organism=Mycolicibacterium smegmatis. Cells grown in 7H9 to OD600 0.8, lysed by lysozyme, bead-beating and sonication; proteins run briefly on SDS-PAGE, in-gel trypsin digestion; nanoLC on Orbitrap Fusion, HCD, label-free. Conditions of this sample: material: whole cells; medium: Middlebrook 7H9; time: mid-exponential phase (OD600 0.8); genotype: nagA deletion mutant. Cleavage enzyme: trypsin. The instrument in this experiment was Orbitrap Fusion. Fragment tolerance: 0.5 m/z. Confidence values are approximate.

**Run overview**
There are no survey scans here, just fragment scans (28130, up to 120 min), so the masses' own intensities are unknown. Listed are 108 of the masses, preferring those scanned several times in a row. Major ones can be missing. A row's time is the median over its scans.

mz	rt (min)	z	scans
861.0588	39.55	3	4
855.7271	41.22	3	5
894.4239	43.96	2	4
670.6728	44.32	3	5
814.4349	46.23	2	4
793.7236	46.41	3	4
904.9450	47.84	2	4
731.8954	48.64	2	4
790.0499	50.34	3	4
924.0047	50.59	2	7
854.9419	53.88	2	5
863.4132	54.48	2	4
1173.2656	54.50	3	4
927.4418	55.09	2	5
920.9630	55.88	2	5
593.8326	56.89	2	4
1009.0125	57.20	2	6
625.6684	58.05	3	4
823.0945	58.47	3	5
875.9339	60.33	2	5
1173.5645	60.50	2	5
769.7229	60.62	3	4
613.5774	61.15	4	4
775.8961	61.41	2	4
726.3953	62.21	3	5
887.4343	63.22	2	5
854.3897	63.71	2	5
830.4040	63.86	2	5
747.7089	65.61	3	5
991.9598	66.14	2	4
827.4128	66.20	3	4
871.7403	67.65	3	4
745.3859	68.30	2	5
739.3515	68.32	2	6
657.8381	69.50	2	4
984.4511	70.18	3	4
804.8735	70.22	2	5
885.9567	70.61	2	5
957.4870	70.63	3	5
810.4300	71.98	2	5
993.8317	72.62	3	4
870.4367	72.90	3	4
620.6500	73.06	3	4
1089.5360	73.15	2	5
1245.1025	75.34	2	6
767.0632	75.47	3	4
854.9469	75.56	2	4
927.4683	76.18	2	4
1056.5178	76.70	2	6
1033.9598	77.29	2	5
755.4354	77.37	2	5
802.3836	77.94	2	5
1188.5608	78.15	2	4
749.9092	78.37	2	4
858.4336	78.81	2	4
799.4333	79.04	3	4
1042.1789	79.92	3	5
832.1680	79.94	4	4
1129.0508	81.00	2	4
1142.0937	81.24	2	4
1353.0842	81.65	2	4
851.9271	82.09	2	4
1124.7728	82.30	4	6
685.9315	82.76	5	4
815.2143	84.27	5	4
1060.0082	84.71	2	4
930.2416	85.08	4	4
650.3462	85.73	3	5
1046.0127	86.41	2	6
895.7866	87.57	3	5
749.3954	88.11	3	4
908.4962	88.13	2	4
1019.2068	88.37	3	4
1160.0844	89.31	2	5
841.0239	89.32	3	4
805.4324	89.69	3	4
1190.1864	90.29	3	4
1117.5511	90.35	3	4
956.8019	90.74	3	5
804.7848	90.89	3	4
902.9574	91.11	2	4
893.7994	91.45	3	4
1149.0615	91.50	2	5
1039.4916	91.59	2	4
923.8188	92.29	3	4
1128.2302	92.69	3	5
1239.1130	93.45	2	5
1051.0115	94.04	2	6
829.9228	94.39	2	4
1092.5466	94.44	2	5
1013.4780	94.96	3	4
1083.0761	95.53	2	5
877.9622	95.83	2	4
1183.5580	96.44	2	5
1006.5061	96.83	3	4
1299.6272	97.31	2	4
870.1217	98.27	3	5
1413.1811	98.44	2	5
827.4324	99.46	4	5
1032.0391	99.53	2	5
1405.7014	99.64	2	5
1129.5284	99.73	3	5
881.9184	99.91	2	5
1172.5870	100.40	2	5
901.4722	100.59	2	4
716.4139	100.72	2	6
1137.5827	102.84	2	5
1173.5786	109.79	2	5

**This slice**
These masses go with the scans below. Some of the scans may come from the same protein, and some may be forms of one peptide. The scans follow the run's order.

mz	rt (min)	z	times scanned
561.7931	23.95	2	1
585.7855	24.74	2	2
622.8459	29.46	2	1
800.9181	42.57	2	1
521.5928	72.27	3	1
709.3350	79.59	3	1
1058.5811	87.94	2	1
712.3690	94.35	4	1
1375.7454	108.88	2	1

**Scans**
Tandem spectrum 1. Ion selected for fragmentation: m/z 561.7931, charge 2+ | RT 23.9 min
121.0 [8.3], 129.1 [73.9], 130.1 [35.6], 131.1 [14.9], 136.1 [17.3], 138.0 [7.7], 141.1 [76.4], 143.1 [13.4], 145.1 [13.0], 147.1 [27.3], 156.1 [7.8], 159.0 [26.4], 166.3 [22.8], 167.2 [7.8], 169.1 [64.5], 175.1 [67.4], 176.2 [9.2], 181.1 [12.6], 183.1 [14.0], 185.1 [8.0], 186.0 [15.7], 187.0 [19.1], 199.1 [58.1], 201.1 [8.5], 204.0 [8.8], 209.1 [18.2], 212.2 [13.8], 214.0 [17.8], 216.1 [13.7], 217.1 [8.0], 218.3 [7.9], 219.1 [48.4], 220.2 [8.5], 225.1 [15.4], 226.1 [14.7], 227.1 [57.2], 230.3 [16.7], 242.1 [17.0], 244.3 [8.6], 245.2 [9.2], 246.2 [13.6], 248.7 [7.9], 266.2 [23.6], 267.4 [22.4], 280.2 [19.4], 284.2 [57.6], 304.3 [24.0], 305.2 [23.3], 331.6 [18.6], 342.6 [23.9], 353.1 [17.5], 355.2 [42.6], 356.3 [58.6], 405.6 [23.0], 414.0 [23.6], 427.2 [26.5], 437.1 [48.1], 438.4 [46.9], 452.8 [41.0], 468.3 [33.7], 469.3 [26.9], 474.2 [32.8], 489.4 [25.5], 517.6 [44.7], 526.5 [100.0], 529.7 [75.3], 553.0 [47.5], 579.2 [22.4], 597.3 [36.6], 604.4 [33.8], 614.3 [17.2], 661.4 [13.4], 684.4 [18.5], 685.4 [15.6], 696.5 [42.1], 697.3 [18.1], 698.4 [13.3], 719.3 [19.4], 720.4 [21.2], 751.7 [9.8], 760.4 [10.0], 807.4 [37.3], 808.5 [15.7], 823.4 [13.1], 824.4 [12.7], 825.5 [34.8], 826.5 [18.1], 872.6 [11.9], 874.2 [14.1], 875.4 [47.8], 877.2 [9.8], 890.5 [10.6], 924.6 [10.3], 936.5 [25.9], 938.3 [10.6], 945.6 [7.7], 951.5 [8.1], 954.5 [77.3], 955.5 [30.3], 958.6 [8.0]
Candidate sequences:
1. APEEVELAHK | 99%
Protein: Pyruvate kinase (pyk, A0QNT2)
Identified fragments:
ion	m/z
y(1)	147.1
y(2)	284.2
y(3)	355.2
y(4)	468.3
y(5)	597.3
y(6)	696.5
y(7)	825.5
y(8)	954.5
y(9)++	526.5
b(2)	169.1
b(4)	427.2
y(1)-H2O	129.1
y(8)-H2O	936.5
b(3)-H2O	280.2
b(9)-H2O	958.6
a(2)	141.1
precursor-H2O++	553.0
y(6) M+1	697.3
y(7) M+1	826.5
y(8) M+1	955.5

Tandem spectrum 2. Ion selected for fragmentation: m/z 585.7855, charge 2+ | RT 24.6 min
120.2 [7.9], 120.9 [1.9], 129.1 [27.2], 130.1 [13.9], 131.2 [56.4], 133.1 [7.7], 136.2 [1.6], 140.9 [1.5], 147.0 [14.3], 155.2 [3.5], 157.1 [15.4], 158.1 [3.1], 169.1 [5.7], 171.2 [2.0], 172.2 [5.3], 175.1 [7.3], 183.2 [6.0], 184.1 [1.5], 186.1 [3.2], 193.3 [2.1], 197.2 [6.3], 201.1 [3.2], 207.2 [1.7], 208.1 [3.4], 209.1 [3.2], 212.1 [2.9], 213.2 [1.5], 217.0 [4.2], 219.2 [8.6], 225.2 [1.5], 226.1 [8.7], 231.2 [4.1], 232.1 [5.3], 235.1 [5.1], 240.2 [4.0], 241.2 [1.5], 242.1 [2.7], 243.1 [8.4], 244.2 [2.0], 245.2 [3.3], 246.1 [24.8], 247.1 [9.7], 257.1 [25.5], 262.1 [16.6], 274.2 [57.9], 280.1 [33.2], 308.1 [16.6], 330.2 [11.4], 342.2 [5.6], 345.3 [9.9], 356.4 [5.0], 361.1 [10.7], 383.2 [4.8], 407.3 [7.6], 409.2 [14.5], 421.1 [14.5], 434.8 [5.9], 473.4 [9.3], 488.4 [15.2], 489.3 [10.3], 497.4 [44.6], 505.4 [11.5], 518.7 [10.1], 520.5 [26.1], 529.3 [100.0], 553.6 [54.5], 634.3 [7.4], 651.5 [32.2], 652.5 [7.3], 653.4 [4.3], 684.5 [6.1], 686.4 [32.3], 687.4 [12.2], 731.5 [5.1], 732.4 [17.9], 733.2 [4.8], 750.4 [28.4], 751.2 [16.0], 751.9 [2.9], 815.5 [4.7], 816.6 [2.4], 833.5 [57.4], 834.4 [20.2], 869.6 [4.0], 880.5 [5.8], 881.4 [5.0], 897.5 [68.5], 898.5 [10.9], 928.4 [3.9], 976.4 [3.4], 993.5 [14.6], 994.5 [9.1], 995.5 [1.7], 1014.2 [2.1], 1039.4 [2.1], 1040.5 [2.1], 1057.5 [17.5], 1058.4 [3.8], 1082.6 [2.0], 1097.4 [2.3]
Candidate sequences:
1. IC[Carbamidomethyl]FVNKM[Oxidation]DK | 99%
Protein: Elongation factor G (fusA, A4ZHU4)
Identified fragments:
ion	m/z
y(1)	147.0
y(2)	262.1
y(3)	409.2
y(5)	651.5
y(6)	750.4
y(7)	897.5
y(8)	1057.5
y(8)++	529.3
b(2)	274.2
b(3)	421.1
y(1)-H2O	129.1
y(2)-NH3	245.2
y(6)-H2O	732.4
y(7)-NH3	880.5
b(2)-NH3	257.1
a(2)	246.1
imm F	120.2
y(5) M+1	652.5
y(6) M+1	751.2
y(7) M+1	898.5
y(8) M+1	1058.4

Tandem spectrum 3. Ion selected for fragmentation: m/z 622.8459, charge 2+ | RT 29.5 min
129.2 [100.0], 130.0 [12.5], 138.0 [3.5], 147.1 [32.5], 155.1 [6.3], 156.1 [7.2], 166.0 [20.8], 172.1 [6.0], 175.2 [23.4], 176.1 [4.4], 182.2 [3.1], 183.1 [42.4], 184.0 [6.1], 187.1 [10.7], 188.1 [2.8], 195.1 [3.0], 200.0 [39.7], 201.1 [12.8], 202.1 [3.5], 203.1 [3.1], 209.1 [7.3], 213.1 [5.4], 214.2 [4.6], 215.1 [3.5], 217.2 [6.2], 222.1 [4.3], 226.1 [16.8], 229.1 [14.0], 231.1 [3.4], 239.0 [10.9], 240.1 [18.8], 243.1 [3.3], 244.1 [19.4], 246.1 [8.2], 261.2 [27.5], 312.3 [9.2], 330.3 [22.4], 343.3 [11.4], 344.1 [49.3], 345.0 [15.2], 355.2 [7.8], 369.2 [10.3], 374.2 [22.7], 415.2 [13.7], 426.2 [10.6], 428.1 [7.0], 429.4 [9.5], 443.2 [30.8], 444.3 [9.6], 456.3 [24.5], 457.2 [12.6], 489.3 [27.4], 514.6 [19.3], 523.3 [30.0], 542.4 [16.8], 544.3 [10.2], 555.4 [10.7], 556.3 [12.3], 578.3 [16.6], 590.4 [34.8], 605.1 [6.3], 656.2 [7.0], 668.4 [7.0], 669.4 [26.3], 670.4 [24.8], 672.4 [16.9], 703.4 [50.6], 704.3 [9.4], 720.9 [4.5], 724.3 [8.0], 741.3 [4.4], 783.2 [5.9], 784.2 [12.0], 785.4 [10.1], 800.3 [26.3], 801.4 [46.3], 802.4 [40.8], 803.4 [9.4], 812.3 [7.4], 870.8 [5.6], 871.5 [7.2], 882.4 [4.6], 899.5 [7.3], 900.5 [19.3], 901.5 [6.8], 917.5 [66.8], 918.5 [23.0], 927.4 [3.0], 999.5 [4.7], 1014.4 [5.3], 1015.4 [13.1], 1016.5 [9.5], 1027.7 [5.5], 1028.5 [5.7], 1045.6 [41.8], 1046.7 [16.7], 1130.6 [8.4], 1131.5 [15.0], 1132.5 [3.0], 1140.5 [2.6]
Candidate sequences:
1. AQKDVLTDLNK | 99%
Protein: Elongation factor G (fusA, A4ZHU4)
Identified fragments:
ion	m/z
y(1)	147.1
y(2)	261.2
y(3)	374.2
y(4)	489.3
y(5)	590.4
y(6)	703.4
y(8)	917.5
y(9)	1045.6
y(9)++	523.3
b(2)	200.0
b(4)	443.2
b(5)	542.4
b(8)	871.5
y(1)-H2O	129.2
y(2)-H2O	243.1
y(8)-H2O	899.5
y(8)-NH3	900.5
y(9)-H2O	1027.7
b(2)-H2O	182.2
b(2)-NH3	183.1
b(4)-NH3	426.2
a(2)	172.1
a(4)	415.2
b(4) M+1	444.3
y(6) M+1	704.3
y(8)-NH3 M+1	901.5
y(8) M+1	918.5
y(9) M+1	1046.7

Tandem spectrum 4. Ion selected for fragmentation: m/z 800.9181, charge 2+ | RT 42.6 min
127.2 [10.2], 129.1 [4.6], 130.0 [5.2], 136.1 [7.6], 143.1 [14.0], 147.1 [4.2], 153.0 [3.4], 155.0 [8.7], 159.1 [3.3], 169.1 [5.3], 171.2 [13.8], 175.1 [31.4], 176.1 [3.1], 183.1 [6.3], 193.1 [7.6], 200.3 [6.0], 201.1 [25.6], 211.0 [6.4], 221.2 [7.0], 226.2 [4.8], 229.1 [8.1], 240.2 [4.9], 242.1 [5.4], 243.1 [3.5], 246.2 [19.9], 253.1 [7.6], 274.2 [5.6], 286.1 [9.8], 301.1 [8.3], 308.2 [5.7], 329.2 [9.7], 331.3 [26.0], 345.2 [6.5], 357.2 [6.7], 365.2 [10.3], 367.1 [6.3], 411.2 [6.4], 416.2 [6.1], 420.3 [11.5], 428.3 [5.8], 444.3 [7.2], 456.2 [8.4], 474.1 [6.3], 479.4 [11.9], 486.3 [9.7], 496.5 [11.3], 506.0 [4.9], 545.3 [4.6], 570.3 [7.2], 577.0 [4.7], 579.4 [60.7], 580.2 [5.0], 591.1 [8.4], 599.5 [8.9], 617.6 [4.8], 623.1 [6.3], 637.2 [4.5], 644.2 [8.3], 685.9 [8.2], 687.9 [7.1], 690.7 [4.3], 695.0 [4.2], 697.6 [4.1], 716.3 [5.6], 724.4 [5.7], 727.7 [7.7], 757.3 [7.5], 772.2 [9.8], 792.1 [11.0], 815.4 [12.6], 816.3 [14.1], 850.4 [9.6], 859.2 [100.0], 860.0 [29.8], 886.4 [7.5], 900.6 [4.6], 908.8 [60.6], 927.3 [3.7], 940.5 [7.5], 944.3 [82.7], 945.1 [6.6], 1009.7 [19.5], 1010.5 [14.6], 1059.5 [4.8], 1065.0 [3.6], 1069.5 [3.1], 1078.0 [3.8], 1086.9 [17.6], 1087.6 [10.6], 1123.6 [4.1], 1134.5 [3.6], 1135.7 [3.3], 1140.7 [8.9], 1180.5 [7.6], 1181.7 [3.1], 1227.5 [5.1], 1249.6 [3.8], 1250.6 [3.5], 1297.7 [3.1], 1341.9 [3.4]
Candidate sequences:
1. AVASDAEIVEIGDRR | 99%
Protein: UDP-N-acetylmuramoyl-L-alanyl-D-glutamate--2,6-diaminopimelate ligase (murE, A0R021)
Identified fragments:
ion	m/z
y(1)	175.1
y(2)	331.3
y(8)++	479.4
y(9)	1086.9
y(10)++	579.4
b(2)	171.2
b(4)	329.2
b(5)	444.3
b(7)	644.2
b(8)	757.3
y(3)-H2O	428.3
y(4)-NH3	486.3
y(5)-NH3	599.5
y(8)-NH3	940.5
y(10)-NH3	1140.7
y(12)-H2O	1341.9
a(2)	143.1
a(5)	416.2
precursor-H2O++	792.1

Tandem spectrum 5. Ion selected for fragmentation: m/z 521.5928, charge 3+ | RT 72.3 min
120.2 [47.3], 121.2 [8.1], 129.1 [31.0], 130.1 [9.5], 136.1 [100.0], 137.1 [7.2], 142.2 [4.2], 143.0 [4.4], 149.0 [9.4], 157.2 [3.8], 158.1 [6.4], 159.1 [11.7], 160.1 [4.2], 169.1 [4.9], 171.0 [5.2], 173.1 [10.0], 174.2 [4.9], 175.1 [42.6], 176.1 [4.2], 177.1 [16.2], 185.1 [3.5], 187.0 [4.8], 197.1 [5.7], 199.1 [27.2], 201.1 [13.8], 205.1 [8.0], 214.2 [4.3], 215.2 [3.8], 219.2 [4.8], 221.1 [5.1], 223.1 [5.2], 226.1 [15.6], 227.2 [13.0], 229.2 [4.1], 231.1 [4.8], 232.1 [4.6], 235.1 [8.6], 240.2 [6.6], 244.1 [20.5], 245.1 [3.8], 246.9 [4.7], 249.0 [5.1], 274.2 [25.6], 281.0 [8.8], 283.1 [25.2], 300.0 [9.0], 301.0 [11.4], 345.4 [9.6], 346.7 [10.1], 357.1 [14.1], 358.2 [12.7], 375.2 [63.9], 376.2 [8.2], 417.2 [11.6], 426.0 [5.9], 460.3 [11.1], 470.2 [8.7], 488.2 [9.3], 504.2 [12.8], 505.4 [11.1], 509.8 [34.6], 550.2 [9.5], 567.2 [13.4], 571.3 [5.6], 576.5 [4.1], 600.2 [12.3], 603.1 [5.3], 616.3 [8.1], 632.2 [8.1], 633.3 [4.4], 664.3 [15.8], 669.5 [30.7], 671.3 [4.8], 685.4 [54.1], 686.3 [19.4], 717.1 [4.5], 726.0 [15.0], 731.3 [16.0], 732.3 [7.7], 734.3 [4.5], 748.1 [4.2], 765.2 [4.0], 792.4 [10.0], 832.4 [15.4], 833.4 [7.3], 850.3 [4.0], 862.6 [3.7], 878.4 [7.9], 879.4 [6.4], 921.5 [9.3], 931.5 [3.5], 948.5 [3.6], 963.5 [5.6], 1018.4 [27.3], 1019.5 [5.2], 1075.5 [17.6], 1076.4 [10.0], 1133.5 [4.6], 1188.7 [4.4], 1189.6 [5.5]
Candidate sequences:
1. MDKLGADFYFTVR | 99%
Protein: Elongation factor G (fusA, A4ZHU4)
Identified fragments:
ion	m/z
y(1)	175.1
y(2)	274.2
y(5)	685.4
y(6)	832.4
y(6)++	417.2
y(8)	1018.4
y(8)++	509.8
y(9)	1075.5
b(4)	488.2
b(6)	616.3
b(7)	731.3
b(8)	878.4
y(1)-H2O	157.2
y(1)-NH3	158.1
y(4)-H2O	504.2
b(4)-H2O	470.2
a(2)	219.2
y(3) or b(3)	375.2
imm F	120.2
imm Y	136.1
y(5) M+1	686.3
b(7) M+1	732.3
y(6) M+1	833.4
y(8) M+1	1019.5
y(9) M+1	1076.4

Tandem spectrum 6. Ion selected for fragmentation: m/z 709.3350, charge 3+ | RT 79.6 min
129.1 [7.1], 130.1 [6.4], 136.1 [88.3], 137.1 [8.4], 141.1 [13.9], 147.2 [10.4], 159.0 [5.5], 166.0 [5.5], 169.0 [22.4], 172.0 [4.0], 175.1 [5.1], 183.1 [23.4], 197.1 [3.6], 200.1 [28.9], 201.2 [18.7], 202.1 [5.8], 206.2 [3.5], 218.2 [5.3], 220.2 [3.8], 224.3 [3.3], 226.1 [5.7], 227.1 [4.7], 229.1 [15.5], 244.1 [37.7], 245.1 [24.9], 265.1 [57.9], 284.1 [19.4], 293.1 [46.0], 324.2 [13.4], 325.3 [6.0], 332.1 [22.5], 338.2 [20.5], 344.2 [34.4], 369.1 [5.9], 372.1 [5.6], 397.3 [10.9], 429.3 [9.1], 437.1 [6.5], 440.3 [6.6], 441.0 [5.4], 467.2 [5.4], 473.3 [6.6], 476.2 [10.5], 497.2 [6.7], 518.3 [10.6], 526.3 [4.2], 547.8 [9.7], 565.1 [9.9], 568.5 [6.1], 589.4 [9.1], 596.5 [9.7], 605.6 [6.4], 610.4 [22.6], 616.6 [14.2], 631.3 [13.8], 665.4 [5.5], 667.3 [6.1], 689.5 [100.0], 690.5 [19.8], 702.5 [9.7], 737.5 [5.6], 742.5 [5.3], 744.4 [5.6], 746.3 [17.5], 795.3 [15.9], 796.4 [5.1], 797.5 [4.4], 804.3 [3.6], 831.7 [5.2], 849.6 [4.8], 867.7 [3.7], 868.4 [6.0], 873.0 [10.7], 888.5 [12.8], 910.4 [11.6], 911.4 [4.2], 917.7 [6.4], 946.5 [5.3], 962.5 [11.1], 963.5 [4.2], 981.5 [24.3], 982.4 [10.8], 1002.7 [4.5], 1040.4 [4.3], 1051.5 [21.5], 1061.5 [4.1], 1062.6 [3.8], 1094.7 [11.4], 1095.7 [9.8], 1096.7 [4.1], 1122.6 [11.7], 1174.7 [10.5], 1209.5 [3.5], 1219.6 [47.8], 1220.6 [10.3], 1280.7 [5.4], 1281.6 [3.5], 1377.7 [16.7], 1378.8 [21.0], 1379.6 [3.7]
Candidate sequences:
1. YEVEDIPADLADKAEEYR | 99%
Protein: Elongation factor G (fusA, A4ZHU4)
Identified fragments:
ion	m/z
y(1)	175.1
y(2)	338.2
y(3)	467.2
y(5)	667.3
y(6)	795.3
y(7)	910.4
y(8)	981.5
y(9)	1094.7
y(9)++	547.8
y(10)	1209.5
y(11)	1280.7
y(12)	1377.7
y(12)++	689.5
y(13)++	746.3
b(2)	293.1
b(2)++	147.2
a(2)	265.1
imm Y	136.1
y(6) M+1	796.4
y(7) M+1	911.4
y(8) M+1	982.4
y(9) M+1	1095.7
y(11) M+1	1281.6

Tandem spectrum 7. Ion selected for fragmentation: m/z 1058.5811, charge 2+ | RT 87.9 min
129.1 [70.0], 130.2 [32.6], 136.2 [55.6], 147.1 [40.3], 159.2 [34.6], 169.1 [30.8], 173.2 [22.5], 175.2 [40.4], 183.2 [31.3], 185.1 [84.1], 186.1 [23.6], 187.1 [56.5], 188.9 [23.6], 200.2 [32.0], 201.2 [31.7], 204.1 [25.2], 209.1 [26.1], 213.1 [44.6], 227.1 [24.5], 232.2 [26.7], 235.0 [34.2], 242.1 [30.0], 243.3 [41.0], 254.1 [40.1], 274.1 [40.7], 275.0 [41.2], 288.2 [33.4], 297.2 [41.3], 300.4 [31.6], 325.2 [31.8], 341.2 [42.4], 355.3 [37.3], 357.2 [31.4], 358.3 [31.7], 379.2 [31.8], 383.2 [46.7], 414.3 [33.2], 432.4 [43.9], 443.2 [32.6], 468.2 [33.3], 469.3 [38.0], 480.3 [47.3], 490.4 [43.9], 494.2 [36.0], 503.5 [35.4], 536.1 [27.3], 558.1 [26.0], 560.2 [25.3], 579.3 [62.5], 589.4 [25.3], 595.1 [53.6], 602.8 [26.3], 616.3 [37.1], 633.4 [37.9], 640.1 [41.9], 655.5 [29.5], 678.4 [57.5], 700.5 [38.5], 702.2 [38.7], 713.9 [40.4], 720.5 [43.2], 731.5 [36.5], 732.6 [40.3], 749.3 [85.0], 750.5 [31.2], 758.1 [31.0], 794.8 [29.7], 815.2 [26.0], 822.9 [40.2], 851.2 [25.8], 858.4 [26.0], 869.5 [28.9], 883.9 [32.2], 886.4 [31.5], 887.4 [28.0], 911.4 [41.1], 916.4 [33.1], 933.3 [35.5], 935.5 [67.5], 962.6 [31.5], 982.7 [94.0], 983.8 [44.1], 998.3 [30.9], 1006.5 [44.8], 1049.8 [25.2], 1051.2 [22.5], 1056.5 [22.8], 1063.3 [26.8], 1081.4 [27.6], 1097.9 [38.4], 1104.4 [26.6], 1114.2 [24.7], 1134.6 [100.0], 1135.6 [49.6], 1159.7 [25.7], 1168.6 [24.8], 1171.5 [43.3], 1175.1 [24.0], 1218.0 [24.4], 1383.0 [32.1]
Candidate sequences:
1. AAIDHAVAWAQPGDIVLIAGK | 99%
Protein: UDP-N-acetylmuramoyl-L-alanyl-D-glutamate--2,6-diaminopimelate ligase (murE, A0R021)
Identified fragments:
ion	m/z
y(1)	147.1
y(2)	204.1
y(3)	275.0
y(10)	982.7
b(6)	579.3
b(7)	678.4
b(8)	749.3
b(9)	935.5
b(10)	1006.5
b(11)	1134.6
y(1)-H2O	129.1
precursor-H2O++	1049.8
imm W	159.2
b(8) M+1	750.5
y(10) M+1	983.8
b(11) M+1	1135.6

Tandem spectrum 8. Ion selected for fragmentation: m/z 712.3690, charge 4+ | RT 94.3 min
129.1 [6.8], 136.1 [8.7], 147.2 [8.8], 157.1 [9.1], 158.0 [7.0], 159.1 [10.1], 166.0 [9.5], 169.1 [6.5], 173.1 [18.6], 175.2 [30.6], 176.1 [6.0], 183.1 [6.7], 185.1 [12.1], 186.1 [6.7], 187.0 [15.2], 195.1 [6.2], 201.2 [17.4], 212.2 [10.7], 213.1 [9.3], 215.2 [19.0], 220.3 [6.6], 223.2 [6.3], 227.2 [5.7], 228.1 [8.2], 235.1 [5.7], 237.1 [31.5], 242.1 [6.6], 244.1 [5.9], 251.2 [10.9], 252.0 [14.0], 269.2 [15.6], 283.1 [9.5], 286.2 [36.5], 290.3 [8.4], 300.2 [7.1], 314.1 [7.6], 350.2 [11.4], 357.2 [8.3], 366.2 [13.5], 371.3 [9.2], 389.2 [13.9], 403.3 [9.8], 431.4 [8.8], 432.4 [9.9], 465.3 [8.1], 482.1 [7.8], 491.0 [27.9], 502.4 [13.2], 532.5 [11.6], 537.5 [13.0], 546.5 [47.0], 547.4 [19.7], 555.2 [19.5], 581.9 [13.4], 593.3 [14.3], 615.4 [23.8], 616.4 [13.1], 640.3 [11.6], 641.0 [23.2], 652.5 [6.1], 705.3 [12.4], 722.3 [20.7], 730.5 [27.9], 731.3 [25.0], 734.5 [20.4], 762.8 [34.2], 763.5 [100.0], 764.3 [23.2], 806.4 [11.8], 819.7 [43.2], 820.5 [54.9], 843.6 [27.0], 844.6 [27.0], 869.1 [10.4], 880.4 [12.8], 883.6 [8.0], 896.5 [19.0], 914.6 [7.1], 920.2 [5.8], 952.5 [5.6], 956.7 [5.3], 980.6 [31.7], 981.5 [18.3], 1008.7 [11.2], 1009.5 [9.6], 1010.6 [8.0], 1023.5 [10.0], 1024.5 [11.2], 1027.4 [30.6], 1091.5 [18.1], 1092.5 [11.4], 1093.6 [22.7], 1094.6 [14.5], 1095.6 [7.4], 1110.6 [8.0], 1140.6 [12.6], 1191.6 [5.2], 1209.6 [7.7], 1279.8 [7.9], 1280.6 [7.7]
Candidate sequences:
1. VHLDQETGQTVIGGMGELHLDILVDR with an M+1 precursor | 99%
Protein: Elongation factor G (fusA, A4ZHU4)
Identified fragments:
ion	m/z
y(1)	175.2
y(2)	290.3
y(3)	389.2
y(3)++	195.1
y(4)	502.4
y(5)	615.4
y(6)	730.5
y(7)	843.6
y(8)	980.6
y(8)++	491.0
y(9)	1093.6
y(11)	1279.8
y(13)++	734.5
y(14)++	762.8
y(15)++	819.7
y(16)++	869.1
b(2)	237.1
b(3)	350.2
b(4)	465.3
b(5)	593.3
b(6)	722.3
b(8)	880.4
b(10)++	555.2
y(1)-H2O	157.1
b(6)-NH3	705.3
b(10)-H2O	1091.5
y(8) M+1	981.5
y(9) M+1	1094.6
y(11) M+1	1280.6

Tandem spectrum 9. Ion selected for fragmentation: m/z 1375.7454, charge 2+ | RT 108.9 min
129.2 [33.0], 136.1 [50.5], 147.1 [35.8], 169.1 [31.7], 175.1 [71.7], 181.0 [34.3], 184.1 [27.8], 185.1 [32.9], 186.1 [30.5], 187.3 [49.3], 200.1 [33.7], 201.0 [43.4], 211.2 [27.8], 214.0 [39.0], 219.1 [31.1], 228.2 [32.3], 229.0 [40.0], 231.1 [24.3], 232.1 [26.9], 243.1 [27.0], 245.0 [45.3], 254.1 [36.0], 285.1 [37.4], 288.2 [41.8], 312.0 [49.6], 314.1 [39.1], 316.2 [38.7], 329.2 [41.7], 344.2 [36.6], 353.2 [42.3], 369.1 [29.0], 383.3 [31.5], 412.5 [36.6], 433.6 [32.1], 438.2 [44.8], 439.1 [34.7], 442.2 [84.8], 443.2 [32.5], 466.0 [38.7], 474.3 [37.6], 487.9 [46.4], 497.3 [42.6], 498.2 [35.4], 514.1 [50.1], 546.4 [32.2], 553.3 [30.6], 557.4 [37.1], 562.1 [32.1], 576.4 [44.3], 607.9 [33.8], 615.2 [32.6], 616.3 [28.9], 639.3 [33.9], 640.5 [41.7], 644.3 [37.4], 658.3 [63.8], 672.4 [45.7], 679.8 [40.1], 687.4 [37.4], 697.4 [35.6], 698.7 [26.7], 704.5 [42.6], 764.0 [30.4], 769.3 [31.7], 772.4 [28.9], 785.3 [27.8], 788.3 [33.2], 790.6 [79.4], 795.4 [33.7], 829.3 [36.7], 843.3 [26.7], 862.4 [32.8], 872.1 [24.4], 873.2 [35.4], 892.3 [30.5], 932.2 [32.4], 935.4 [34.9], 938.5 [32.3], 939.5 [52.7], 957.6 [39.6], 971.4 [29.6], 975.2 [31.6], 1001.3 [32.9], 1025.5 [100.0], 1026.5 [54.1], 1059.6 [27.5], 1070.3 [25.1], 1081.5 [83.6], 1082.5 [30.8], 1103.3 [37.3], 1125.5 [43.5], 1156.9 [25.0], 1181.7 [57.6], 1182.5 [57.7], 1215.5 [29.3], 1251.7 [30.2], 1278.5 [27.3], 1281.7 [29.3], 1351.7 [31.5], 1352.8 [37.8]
Candidate sequences:
1. YNVANAALAVALLDAVGVSPEQAAPGLR | 90%
Protein: UDP-N-acetylmuramoyl-L-alanyl-D-glutamate--2,6-diaminopimelate ligase (murE, A0R021)
Identified fragments:
ion	m/z
y(1)	175.1
y(2)	288.2
y(4)	442.2
y(9)	938.5
y(10)	1025.5
y(12)	1181.7
y(14)	1351.7
y(16)++	790.6
y(19)++	932.2
y(22)++	1059.6
b(7)	704.5
b(6)-H2O	615.2
y(4) M+1	443.2
y(10) M+1	1026.5

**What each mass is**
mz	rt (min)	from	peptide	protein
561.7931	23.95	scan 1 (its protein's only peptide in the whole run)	APEEVELAHK	pyk (rests on one peptide)
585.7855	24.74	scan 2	IC[Carbamidomethyl]FVNKM[Oxidation]DK	fusA
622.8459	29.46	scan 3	AQKDVLTDLNK	fusA
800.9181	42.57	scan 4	AVASDAEIVEIGDRR	murE
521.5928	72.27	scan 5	MDKLGADFYFTVR	fusA
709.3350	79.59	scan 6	YEVEDIPADLADKAEEYR	fusA
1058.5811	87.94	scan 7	AAIDHAVAWAQPGDIVLIAGK	murE
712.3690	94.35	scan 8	VHLDQETGQTVIGGMGELHLDILVDR with an M+1 precursor	fusA
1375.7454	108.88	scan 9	YNVANAALAVALLDAVGVSPEQAAPGLR	murE

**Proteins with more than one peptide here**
- Scans 2, 3, 5, 6 and 8: 5 peptides of Elongation factor G (fusA, A4ZHU4). These scans cover residues 2-12, 134-152, 199-216 and 444-469 of its 701 residues.
- Scans 4, 7 and 9: 3 peptides of UDP-N-acetylmuramoyl-L-alanyl-D-glutamate--2,6-diaminopimelate ligase (murE, A0R021). These scans cover residues 323-350 and 449-484 of its 520 residues.